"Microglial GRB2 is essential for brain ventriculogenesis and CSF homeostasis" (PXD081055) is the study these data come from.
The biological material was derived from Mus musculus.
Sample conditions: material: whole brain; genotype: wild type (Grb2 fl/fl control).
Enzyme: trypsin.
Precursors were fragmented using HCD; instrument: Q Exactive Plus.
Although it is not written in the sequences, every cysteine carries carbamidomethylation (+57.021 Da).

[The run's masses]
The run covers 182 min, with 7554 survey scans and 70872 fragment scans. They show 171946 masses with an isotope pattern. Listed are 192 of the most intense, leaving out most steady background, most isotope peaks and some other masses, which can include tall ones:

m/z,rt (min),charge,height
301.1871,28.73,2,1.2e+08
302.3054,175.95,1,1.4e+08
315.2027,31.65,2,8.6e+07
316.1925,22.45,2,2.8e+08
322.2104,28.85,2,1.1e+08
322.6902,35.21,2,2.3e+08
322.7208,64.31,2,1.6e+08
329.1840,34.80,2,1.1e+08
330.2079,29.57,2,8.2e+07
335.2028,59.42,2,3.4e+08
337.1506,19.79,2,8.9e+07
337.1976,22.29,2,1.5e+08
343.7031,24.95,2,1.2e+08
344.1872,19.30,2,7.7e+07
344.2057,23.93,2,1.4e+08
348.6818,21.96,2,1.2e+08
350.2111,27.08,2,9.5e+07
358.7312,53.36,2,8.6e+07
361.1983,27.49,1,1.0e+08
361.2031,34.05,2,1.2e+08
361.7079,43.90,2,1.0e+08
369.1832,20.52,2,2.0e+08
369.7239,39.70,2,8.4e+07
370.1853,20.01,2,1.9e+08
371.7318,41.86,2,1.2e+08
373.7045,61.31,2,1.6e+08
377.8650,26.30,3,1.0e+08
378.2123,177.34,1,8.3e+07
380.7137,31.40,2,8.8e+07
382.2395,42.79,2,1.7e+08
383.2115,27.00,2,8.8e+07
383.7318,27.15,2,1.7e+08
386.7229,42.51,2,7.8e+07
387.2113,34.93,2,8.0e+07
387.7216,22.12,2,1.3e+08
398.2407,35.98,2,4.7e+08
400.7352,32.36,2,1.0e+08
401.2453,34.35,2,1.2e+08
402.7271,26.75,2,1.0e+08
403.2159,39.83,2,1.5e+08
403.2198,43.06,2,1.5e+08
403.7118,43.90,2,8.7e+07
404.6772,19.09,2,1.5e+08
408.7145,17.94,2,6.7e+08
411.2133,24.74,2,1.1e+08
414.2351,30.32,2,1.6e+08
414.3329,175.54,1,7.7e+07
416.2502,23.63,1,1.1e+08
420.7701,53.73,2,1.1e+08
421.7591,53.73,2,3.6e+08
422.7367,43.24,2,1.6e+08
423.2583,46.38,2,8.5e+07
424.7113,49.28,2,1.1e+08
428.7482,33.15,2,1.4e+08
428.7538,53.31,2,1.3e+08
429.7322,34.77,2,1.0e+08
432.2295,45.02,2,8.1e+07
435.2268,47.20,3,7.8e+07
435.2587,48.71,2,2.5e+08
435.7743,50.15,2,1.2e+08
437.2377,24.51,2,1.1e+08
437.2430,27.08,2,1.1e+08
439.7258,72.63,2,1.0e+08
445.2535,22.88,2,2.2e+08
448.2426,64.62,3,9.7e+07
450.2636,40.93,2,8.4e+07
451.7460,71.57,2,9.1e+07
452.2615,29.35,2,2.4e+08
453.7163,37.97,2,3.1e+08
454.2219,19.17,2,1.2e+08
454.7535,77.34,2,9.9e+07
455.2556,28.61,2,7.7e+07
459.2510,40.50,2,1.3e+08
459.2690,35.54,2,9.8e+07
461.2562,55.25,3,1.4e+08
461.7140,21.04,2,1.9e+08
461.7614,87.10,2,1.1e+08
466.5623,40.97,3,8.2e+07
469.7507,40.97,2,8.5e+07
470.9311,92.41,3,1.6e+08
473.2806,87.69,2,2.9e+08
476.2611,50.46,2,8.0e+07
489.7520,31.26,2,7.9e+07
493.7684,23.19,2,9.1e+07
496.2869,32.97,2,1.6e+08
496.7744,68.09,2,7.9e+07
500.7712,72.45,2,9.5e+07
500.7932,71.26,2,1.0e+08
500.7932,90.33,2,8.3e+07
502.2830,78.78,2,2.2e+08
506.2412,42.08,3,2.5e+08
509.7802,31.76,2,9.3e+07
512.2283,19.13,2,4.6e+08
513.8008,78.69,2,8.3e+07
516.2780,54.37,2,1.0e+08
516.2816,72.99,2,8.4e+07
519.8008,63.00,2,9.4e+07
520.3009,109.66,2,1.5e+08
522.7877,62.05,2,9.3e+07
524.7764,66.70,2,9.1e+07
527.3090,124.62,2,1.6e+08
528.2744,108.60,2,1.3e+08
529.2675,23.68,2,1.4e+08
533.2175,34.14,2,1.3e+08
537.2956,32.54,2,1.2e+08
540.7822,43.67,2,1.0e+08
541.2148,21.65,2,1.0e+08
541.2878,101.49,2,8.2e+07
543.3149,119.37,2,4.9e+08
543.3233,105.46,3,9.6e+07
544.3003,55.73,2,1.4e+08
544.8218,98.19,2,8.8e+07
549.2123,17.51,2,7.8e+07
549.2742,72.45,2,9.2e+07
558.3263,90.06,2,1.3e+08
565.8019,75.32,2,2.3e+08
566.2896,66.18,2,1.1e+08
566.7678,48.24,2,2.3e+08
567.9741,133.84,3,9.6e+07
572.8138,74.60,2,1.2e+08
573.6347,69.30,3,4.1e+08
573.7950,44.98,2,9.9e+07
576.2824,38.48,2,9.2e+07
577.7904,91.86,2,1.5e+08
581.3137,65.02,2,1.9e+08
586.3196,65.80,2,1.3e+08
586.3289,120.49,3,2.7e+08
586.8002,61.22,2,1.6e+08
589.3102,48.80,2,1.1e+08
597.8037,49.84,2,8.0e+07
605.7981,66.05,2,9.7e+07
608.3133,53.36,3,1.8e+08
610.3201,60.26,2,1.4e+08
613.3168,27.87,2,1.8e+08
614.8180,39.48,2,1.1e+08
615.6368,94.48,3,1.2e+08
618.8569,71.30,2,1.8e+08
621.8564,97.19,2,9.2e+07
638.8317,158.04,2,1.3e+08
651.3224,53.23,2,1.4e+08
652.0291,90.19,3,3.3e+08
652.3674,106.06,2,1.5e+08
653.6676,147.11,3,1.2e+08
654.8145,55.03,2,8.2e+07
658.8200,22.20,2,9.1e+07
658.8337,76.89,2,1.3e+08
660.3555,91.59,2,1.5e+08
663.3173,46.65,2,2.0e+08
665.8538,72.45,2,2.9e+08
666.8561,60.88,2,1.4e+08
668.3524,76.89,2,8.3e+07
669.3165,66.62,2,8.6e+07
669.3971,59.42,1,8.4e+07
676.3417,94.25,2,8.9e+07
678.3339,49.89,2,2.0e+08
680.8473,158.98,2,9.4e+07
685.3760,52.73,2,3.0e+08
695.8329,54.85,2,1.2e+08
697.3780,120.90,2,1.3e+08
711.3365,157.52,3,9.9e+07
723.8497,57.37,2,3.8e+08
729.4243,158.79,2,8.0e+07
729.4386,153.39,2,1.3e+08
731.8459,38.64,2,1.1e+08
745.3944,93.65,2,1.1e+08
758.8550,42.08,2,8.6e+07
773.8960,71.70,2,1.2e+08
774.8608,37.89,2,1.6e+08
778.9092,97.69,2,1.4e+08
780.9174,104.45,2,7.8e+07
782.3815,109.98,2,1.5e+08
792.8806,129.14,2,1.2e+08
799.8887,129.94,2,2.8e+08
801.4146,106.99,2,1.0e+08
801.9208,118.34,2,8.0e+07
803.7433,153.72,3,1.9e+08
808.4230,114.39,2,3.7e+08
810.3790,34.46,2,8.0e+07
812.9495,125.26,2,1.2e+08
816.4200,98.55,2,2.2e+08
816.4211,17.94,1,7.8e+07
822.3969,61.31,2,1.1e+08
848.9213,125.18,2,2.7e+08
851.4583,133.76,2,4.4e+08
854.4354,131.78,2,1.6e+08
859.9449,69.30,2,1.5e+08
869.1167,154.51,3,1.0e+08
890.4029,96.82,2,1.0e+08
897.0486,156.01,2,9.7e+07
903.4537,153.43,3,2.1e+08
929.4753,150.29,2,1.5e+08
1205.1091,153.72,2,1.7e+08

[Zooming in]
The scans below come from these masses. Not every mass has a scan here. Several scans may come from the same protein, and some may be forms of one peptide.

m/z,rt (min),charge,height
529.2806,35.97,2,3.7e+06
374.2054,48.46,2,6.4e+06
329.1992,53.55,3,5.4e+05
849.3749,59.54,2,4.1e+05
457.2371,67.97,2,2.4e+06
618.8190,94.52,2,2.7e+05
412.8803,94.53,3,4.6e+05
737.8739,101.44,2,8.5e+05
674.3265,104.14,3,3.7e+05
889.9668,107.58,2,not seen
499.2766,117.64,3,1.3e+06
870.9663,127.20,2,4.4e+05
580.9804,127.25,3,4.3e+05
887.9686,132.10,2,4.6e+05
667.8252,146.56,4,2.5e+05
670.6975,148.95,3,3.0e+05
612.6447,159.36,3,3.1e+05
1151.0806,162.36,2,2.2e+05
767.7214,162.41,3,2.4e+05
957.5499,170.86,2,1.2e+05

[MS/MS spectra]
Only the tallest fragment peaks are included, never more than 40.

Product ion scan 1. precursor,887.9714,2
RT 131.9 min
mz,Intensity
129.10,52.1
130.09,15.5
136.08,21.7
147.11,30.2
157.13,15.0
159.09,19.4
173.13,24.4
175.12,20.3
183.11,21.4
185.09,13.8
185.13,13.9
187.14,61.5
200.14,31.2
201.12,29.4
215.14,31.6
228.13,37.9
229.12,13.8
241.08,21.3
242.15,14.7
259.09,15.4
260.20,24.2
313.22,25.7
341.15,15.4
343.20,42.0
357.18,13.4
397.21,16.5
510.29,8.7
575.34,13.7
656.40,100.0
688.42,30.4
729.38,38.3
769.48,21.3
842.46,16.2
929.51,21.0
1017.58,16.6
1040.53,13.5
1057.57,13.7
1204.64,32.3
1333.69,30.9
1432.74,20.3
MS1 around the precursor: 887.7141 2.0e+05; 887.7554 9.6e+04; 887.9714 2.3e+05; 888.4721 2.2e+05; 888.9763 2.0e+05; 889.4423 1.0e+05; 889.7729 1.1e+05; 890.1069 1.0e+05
What each peak is: y1 at 147.11; y2 at 260.20; y6 at 656.40; y7 at 769.48; y8 at 929.51; y9 at 1057.57; y10 at 1204.64; y11 at 1333.69; y12 at 1432.74; b2 at 215.14; b3 at 343.20; y1-H2O at 129.10; y1-NH3 at 130.09; y9-NH3 at 1040.53; a2 at 187.14; internal-QV-CO at 200.14; internal-VE-CO at 201.12; internal-QV at 228.13; internal-VE at 229.12; internal-IQ at 242.15; internal-QVE at 357.18; internal-LPGE at 397.21; internal-PGEII at 510.29
Peptide call: TIQVEFQCLPGEIIK
Match confidence: 0.99

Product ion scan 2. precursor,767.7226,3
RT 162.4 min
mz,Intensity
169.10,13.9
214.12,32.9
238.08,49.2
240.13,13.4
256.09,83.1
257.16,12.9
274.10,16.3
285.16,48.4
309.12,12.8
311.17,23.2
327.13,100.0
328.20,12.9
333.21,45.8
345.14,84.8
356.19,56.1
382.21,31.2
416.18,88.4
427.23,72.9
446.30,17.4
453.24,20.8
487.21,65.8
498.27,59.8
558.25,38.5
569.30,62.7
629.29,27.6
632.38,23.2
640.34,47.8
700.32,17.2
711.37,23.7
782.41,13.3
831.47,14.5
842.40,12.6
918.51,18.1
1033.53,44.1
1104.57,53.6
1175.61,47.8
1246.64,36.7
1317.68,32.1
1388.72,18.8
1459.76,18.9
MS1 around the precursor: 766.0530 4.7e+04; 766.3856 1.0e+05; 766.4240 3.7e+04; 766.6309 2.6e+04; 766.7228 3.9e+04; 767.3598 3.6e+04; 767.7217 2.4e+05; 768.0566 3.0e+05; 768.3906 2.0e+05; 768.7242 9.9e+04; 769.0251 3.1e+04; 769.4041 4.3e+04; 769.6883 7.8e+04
What each peak is: y3 at 333.21; y4 at 446.30; y5 at 632.38; y7 at 831.47; y8 at 918.51; y9 at 1033.53; y10 at 1104.57; y11 at 1175.61; y12 at 1246.64; y13 at 1317.68; y14 at 1388.72; y15 at 1459.76; b3 at 274.10; b4 at 345.14; b5 at 416.18; b6 at 487.21; b7 at 558.25; b8 at 629.29; b9 at 700.32; b11 at 842.40; b3-H2O at 256.09; b4-H2O at 327.13; internal-AAA at 214.12; internal-AAAA at 285.16
Peptide call: [Acetyl]-GSSAAAAAAAAAAAAAADSAQWLSVK
Match confidence: 0.99

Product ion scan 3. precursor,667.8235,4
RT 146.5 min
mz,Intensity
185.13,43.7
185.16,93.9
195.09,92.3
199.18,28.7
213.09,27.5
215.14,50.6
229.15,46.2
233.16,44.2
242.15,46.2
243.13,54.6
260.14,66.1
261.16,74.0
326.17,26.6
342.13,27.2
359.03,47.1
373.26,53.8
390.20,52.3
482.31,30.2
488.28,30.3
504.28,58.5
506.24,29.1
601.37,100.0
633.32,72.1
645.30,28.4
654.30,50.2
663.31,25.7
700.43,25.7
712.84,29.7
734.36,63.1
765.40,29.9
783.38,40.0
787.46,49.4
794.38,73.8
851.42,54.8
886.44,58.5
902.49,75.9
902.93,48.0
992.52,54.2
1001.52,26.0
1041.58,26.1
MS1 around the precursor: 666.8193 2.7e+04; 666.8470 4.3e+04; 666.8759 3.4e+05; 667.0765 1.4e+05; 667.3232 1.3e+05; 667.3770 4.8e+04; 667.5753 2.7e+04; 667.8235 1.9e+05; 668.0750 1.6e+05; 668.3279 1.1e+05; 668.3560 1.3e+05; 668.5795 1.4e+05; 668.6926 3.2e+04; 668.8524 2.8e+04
What each peak is: y4 at 504.28; y5 at 633.32; y6 at 734.36; b5 at 645.30; b11²⁺ at 663.31; b12²⁺ at 712.84; b13²⁺ at 794.38; b15²⁺ at 886.44; b11-H2O²⁺ at 654.30
Peptide call: ERDPFEVDLSHVYLAYTEESLR
Match confidence: 0.90

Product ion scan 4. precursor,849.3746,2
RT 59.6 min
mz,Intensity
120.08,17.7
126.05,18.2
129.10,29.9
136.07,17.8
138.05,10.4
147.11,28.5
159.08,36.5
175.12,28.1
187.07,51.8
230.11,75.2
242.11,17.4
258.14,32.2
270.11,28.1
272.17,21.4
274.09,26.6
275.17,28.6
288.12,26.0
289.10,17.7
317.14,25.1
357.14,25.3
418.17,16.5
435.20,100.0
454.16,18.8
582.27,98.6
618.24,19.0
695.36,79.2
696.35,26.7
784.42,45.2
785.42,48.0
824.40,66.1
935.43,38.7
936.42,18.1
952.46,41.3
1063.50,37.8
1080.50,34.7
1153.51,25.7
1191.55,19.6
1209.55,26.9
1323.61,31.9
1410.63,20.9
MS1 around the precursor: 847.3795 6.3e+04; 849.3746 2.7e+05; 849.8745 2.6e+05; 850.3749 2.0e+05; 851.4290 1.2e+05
What each peak is: y1 at 147.11; y2 at 275.17; y3 at 435.20; y4 at 582.27; y5 at 695.36; y6 at 824.40; y7 at 952.46; y8 at 1080.50; y9 at 1209.55; y10 at 1323.61; y11 at 1410.63; b2 at 187.07; b3 at 288.12; b6 at 618.24; y1-H2O at 129.10; y2-NH3 at 258.14; y3-NH3 at 418.17; y7-NH3 at 935.43; y8-NH3 at 1063.50; y9-H2O at 1191.55; b3-H2O at 270.11; b4-H2O at 357.14; a2 at 159.08; internal-CQ at 289.10; immonium F at 120.08
Peptide call: DATSNEQQELFCQK
Match confidence: 0.99

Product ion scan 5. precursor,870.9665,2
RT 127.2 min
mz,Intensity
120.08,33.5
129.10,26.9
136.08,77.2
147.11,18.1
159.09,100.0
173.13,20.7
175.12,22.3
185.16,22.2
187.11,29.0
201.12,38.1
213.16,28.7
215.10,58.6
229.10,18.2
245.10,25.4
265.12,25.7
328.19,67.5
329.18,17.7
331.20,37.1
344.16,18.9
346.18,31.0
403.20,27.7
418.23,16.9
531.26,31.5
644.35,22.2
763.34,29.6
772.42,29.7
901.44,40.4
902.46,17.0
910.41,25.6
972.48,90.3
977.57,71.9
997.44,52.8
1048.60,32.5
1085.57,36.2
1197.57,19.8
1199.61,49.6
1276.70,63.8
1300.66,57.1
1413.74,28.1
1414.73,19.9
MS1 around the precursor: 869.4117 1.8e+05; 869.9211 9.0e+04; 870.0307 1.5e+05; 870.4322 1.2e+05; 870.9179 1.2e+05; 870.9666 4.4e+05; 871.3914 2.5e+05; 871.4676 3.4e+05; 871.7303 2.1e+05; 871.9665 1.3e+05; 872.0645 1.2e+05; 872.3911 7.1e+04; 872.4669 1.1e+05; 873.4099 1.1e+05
What each peak is: y1 at 175.12; y3 at 403.20; y4 at 531.26; y5 at 644.35; y7 at 901.44; y8 at 972.48; y9 at 1085.57; y10 at 1199.61; y11 at 1300.66; y12 at 1413.74; b2 at 215.10; b3 at 328.19; a2 at 187.11; internal-LTN at 329.18
Peptide call: DVILTNLAEQLQNNR
Match confidence: 0.99

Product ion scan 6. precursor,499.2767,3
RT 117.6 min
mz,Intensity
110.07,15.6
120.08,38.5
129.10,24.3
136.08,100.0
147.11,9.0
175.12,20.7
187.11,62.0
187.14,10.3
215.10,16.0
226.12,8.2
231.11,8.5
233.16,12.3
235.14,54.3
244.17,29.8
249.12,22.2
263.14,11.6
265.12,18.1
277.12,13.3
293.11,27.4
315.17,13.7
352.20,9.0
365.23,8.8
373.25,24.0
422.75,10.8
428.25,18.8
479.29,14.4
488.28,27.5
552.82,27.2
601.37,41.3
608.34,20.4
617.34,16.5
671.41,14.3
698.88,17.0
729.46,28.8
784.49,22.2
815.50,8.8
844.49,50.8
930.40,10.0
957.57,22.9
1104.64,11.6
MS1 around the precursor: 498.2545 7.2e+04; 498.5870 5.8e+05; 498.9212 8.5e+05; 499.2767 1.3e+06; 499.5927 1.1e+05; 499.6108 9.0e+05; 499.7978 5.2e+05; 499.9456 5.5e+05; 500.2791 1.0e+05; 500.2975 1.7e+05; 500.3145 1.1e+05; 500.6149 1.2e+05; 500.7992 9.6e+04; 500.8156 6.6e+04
What each peak is: y1 at 175.12; y3 at 373.25; y4 at 488.28; y5 at 601.37; y6 at 729.46; y6²⁺ at 365.23; y7 at 844.49; y7²⁺ at 422.75; y8 at 957.57; y8²⁺ at 479.29; y9 at 1104.64; y9²⁺ at 552.82; y10²⁺ at 617.34; y11²⁺ at 698.88; b2 at 263.14; y10-H2O²⁺ at 608.34; a2 at 235.14; internal-DV-CO at 187.11; internal-DV at 215.10; internal-EF-CO at 249.12; internal-YE-CO at 265.12; internal-EF at 277.12; internal-YE at 293.11; immonium F at 120.08; immonium Y at 136.08
Peptide call: VYEFLDKLDVVR
Match confidence: 0.99

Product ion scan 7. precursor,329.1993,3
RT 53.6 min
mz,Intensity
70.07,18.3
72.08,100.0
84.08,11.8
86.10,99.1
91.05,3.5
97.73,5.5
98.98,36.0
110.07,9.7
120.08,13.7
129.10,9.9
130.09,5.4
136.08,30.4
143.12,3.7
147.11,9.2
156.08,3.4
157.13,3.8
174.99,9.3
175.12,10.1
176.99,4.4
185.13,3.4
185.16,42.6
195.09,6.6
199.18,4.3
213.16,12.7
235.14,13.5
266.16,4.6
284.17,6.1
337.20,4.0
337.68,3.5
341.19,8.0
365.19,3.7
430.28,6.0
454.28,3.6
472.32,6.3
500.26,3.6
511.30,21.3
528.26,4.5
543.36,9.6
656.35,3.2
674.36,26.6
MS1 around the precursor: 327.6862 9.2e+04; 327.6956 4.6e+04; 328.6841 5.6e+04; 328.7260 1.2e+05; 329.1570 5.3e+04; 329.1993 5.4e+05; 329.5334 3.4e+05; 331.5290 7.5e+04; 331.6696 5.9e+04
What each peak is: y1 at 147.11; y2 at 284.17; y3 at 341.19; y4 at 454.28; y5 at 511.30; y6 at 674.36; y6²⁺ at 337.68; b2 at 213.16; y1-H2O at 129.10; y1-NH3 at 130.09; y2-H2O at 266.16; a2 at 185.16; internal-GH at 195.09; internal-GLGH at 365.19; immonium V at 72.08; immonium K-NH3 at 84.08; immonium L/I at 86.10; immonium H at 110.07; immonium Y at 136.08
Peptide call: VLVYGLGHK
Match confidence: 0.99

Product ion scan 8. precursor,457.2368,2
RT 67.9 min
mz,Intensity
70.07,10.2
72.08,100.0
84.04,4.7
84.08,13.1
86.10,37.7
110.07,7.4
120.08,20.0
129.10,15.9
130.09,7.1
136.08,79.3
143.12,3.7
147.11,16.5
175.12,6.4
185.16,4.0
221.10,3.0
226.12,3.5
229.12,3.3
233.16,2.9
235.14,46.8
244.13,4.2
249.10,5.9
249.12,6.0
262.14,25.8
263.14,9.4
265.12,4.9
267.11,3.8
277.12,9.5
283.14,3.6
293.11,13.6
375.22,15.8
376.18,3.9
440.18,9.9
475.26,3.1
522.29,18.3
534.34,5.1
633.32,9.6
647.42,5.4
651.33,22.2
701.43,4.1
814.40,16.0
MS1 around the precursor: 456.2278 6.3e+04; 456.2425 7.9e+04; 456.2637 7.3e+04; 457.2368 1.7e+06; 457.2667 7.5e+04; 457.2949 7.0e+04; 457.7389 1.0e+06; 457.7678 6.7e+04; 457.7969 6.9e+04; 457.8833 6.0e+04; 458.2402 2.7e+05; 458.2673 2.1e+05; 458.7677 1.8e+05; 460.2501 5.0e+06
Against scan 6, the neutral mass is about 582.35 Da lighter. Shared peaks include that scan's b2. Moved by the same mass: scan 6's y6 to 147.11 (y1 here), y7 to 262.14 (y2 here), y8 to 375.22 (y3 here), y9 to 522.29 (y4 here).
What each peak is: y1 at 147.11; y2 at 262.14; y3 at 375.22; y4 at 522.29; y5 at 651.33; y6 at 814.40; b2 at 263.14; y1-H2O at 129.10; y1-NH3 at 130.09; y2-H2O at 244.13; y5-H2O at 633.32; a2 at 235.14; internal-LD at 229.12; internal-EF-CO at 249.12; internal-YE-CO at 265.12; internal-EF at 277.12; internal-YE at 293.11; internal-FLD at 376.18; internal-YEF at 440.18; immonium V at 72.08; immonium E-H2O at 84.04; immonium K-NH3 at 84.08; immonium L/I at 86.10; immonium F at 120.08; immonium Y at 136.08
Peptide call: VYEFLDK
Match confidence: 0.99

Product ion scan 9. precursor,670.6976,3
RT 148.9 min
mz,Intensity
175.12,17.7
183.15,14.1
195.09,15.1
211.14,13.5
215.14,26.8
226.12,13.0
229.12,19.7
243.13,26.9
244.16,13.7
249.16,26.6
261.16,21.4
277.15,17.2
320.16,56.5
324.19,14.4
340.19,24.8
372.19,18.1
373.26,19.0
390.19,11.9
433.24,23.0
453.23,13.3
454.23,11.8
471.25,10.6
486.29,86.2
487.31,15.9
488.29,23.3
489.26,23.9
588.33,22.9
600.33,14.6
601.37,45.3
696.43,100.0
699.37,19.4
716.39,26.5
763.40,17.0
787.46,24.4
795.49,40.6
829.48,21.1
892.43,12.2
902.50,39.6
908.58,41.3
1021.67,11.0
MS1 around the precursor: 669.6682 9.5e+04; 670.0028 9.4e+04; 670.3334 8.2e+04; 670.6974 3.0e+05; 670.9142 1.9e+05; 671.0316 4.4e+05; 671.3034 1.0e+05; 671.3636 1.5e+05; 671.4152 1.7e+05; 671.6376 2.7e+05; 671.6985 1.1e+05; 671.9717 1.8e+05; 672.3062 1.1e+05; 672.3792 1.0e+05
What each peak is: y2 at 261.16; y3 at 390.19; y4 at 489.26; y5 at 588.33; y6 at 716.39; y7 at 829.48; b2 at 243.13; b4 at 471.25; y3-H2O at 372.19; y6-NH3 at 699.37; b3-H2O at 324.19; b4-H2O at 453.23; a2 at 215.14; internal-PLE at 340.19; internal-PLEN at 454.23
Peptide call: ELVEVSPLENAIQVVENK
Match confidence: 0.90

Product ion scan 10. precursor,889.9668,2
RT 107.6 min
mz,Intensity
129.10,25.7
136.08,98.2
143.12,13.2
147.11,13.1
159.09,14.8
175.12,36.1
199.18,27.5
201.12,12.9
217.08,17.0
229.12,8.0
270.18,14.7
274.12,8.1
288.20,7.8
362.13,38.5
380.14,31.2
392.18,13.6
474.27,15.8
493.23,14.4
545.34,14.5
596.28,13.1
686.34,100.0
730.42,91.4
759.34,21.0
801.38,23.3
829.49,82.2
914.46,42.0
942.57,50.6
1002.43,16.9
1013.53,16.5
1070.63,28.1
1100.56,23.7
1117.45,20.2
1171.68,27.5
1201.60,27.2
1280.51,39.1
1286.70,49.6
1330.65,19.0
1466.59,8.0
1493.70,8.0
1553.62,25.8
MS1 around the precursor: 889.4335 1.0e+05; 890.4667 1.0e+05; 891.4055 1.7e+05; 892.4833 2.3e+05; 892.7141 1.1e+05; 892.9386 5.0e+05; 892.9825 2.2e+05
What each peak is: y1 at 175.12; y2 at 288.20; y5 at 545.34; y7 at 730.42; y8 at 829.49; y9 at 942.57; y10 at 1070.63; y11 at 1171.68; y12 at 1286.70; b2 at 217.08; b3 at 380.14; b4 at 493.23; b3-H2O at 362.13; internal-LD-CO at 201.12; internal-LD at 229.12; internal-IVG at 270.18; internal-YLD at 392.18; immonium Y at 136.08
Peptide call: DTYLDTQIVGQTGVIR
Match confidence: 0.99

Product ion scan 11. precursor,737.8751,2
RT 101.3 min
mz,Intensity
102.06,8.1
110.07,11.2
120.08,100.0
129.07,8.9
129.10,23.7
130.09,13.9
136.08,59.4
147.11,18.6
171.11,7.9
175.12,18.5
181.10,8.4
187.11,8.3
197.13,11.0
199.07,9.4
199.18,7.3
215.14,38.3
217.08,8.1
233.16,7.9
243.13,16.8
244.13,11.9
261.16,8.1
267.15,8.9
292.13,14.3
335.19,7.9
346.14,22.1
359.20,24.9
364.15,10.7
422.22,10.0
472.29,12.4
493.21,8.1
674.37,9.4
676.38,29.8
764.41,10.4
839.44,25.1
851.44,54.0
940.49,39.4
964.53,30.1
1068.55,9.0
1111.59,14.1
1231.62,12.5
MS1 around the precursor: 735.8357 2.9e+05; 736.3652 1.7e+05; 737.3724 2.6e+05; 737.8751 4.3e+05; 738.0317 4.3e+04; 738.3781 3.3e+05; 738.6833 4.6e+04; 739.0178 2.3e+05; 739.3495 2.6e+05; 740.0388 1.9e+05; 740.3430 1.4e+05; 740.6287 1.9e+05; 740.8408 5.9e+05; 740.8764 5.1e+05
What each peak is: y1 at 147.11; y3 at 335.19; y4 at 422.22; y7 at 764.41; y8 at 851.44; y9 at 964.53; y10 at 1111.59; b2 at 217.08; b3 at 364.15; y1-H2O at 129.10; y1-NH3 at 130.09; b2-H2O at 199.07; b3-H2O at 346.14; b4-H2O at 493.21; a1 at 102.06; internal-FI-CO at 233.16; internal-FI at 261.16; immonium F at 120.08
Peptide call: ESFFISTQLSSTK
Match confidence: 0.99

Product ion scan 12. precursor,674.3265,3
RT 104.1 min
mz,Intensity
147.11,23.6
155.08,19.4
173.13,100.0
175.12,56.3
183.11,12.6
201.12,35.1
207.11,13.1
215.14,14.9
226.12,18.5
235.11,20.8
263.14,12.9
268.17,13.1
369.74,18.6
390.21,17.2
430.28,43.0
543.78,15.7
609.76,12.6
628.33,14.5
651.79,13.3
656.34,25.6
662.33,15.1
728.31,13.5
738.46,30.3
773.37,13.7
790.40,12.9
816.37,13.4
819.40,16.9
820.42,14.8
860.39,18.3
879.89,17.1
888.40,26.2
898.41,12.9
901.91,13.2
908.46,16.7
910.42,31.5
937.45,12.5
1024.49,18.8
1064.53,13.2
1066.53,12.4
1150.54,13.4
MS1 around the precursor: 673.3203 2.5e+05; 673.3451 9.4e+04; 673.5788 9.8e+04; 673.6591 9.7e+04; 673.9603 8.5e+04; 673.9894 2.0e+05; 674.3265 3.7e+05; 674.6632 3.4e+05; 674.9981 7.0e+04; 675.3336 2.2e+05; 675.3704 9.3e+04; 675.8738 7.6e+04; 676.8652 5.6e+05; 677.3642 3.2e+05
What each peak is: y1 at 147.11; y6 at 662.33; y7 at 790.40; y8 at 937.45; y9 at 1024.49; b8 at 898.41; y2-NH3 at 201.12; y7-NH3 at 773.37
Peptide call: CPVQLNEGVSFQDLDTAK
Match confidence: 0.90

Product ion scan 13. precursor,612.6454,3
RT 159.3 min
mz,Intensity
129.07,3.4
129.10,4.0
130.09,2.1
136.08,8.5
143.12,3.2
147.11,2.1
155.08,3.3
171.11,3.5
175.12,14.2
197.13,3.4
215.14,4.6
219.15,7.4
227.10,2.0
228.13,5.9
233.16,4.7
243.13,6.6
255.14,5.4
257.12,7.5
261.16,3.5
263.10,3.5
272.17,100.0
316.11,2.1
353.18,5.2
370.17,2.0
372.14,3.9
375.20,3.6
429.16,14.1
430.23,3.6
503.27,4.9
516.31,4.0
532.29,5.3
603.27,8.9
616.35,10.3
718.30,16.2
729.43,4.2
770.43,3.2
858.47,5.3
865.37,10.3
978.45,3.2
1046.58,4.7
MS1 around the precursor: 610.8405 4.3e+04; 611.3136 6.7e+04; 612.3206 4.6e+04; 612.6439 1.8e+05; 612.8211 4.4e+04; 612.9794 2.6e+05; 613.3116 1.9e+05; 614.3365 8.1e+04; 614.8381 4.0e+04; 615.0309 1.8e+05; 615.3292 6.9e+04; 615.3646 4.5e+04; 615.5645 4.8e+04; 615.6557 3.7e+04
What each peak is: y1 at 175.12; y2 at 272.17; y5 at 603.27; y6 at 718.30; y7 at 865.37; y8 at 978.45; b3 at 375.20; b4 at 503.27; b5 at 616.35; b6 at 729.43; b7 at 858.47; y2-NH3 at 255.14; y3-NH3 at 370.17; a2 at 219.15; internal-LE-CO at 215.14; internal-VQ at 228.13; internal-LF-CO at 233.16; internal-LE at 243.13; internal-QQ at 257.12; internal-LF at 261.16; internal-FD at 263.10; internal-SEDP at 429.16
Peptide call: FVQQLLELFDSEDPR
Match confidence: 0.99

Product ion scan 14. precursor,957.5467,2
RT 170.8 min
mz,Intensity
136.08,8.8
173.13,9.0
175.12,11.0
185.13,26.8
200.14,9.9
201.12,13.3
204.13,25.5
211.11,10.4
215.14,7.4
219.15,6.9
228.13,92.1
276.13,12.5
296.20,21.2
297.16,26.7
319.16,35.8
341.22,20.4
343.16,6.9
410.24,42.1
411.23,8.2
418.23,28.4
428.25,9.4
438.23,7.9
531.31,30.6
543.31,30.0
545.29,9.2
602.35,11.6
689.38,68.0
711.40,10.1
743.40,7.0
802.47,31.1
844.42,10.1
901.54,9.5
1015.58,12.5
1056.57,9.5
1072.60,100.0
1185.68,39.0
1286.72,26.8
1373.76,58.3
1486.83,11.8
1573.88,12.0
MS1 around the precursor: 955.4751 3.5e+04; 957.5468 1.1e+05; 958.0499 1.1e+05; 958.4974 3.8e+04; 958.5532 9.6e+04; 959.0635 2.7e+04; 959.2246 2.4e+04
What each peak is: y2 at 204.13; y3 at 319.16; y4 at 418.23; y5 at 531.31; y6 at 602.35; y7 at 689.38; y8 at 802.47; y9 at 901.54; y10 at 1015.58; y11 at 1072.60; y12 at 1185.68; y13 at 1286.72; y14 at 1373.76; y15 at 1486.83; y16 at 1573.88; b2 at 228.13; b3 at 341.22; b4 at 428.25; b2-NH3 at 211.11; b4-H2O at 410.24; b7-H2O at 711.40; a2 at 200.14; internal-LS-CO at 173.13; internal-AL at 185.13; internal-LS at 201.12; internal-TL at 215.14
Peptide call: INLSLSTLGNVISALVDGK
Match confidence: 0.99

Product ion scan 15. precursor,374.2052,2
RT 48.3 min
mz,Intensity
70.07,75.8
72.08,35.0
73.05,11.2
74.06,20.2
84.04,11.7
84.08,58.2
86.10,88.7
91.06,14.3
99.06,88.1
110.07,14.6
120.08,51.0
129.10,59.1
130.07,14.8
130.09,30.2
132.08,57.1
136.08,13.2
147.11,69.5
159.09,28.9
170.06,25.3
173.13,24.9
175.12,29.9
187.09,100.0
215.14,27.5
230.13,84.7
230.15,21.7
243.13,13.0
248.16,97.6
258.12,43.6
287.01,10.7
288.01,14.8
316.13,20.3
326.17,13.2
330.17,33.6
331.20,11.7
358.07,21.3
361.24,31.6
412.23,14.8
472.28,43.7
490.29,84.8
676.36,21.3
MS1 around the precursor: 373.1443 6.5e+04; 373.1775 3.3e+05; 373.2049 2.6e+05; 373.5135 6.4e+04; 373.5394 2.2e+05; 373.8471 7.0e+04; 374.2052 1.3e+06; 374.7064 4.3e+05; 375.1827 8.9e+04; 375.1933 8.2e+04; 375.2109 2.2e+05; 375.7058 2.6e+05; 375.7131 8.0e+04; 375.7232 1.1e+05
What each peak is: none made
Peptide call: unidentified

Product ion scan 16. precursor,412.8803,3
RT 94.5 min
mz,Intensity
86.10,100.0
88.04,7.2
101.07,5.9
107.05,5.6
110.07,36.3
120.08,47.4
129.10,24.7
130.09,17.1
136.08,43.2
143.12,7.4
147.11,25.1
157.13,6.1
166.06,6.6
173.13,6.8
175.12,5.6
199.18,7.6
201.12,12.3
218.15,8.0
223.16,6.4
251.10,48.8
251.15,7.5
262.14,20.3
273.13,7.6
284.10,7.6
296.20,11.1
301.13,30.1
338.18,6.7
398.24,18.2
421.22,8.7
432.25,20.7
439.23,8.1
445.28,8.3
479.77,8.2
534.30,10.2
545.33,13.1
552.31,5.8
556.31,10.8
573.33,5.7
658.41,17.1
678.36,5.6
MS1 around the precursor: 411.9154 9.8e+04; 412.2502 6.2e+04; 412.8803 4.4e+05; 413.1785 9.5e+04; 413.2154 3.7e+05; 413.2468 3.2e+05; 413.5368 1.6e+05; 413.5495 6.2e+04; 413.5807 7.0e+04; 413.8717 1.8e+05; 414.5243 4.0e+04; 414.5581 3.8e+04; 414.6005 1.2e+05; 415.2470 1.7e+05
What each peak is: y1 at 147.11; y2 at 262.14; y4 at 432.25; y5 at 545.33; y6 at 658.41; y7²⁺ at 398.24; y8²⁺ at 479.77; y1-H2O at 129.10; y1-NH3 at 130.09; a1 at 88.04; a2 at 251.10; internal-YH-CO at 273.13; internal-YH at 301.13; immonium L/I at 86.10; immonium H at 110.07; immonium Y at 136.08
Peptide call: DYYHILGIDK
Match confidence: 0.99
Probably mixed in: SIHTLLQNLAK [z=3] - b2 at 201.12; y2 at 218.15; b3 at 338.18; b4 at 439.23; y4 at 445.28; b5 at 552.31; y5 at 573.33

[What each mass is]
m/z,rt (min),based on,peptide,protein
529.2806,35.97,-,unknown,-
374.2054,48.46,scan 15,unknown,-
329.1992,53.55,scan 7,VLVYGLGHK,Hectd4
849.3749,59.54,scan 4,DATSNEQQELFCQK,Ppp2r5a
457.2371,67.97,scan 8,VYEFLDK,Psmd3
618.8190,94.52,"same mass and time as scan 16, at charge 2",DYYHILGIDK,Dnajb4
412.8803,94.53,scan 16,DYYHILGIDK,Dnajb4
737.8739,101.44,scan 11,ESFFISTQLSSTK,Dock3
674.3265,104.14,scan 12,CPVQLNEGVSFQDLDTAK,Rimoc1
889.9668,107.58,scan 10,DTYLDTQIVGQTGVIR,Supt5h
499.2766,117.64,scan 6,VYEFLDKLDVVR,Psmd3
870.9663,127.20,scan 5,DVILTNLAEQLQNNR,Hectd4
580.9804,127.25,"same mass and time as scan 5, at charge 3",DVILTNLAEQLQNNR,Hectd4
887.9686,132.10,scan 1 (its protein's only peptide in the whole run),TIQVEFQCLPGEIIK,Ccn3 (rests on one peptide)
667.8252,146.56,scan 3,ERDPFEVDLSHVYLAYTEESLR,Kif3a
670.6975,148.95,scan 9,ELVEVSPLENAIQVVENK,Dock3
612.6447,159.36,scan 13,FVQQLLELFDSEDPR,Ppp2r5a
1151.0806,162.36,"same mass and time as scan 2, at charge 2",[Acetyl]-GSSAAAAAAAAAAAAAADSAQWLSVK,Hectd4
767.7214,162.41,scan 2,[Acetyl]-GSSAAAAAAAAAAAAAADSAQWLSVK,Hectd4
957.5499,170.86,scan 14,INLSLSTLGNVISALVDGK,Kif3a

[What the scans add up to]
- Scans 2, 5 and 7: 3 peptides of HECT domain E3 ubiquitin protein ligase 4 (Hectd4, E9Q2E4). These scans cover residues 2-27, 812-826 and 3041-3049 of its 4418 residues.
- Scans 3 and 14: 2 peptides of Kinesin-like protein KIF3A (Kif3a, P28741). These scans cover residues 273-291 and 642-663 of its 701 residues.
- Scans 4 and 13: 2 peptides of Serine/threonine-protein phosphatase 2A 56 kDa regulatory subunit alpha isoform (Ppp2r5a, Q6PD03). These scans cover residues 61-74 and 188-202 of its 486 residues.
- Scans 6 and 8: 2 peptides of 26S proteasome non-ATPase regulatory subunit 3 (Psmd3, P14685). These scans cover residues 213-224 of its 530 residues.
- Scans 9 and 11: 2 peptides of Dedicator of cytokinesis protein 3 (Dock3, Q8CIQ7). These scans cover residues 589-601 and 1497-1514 of its 2027 residues.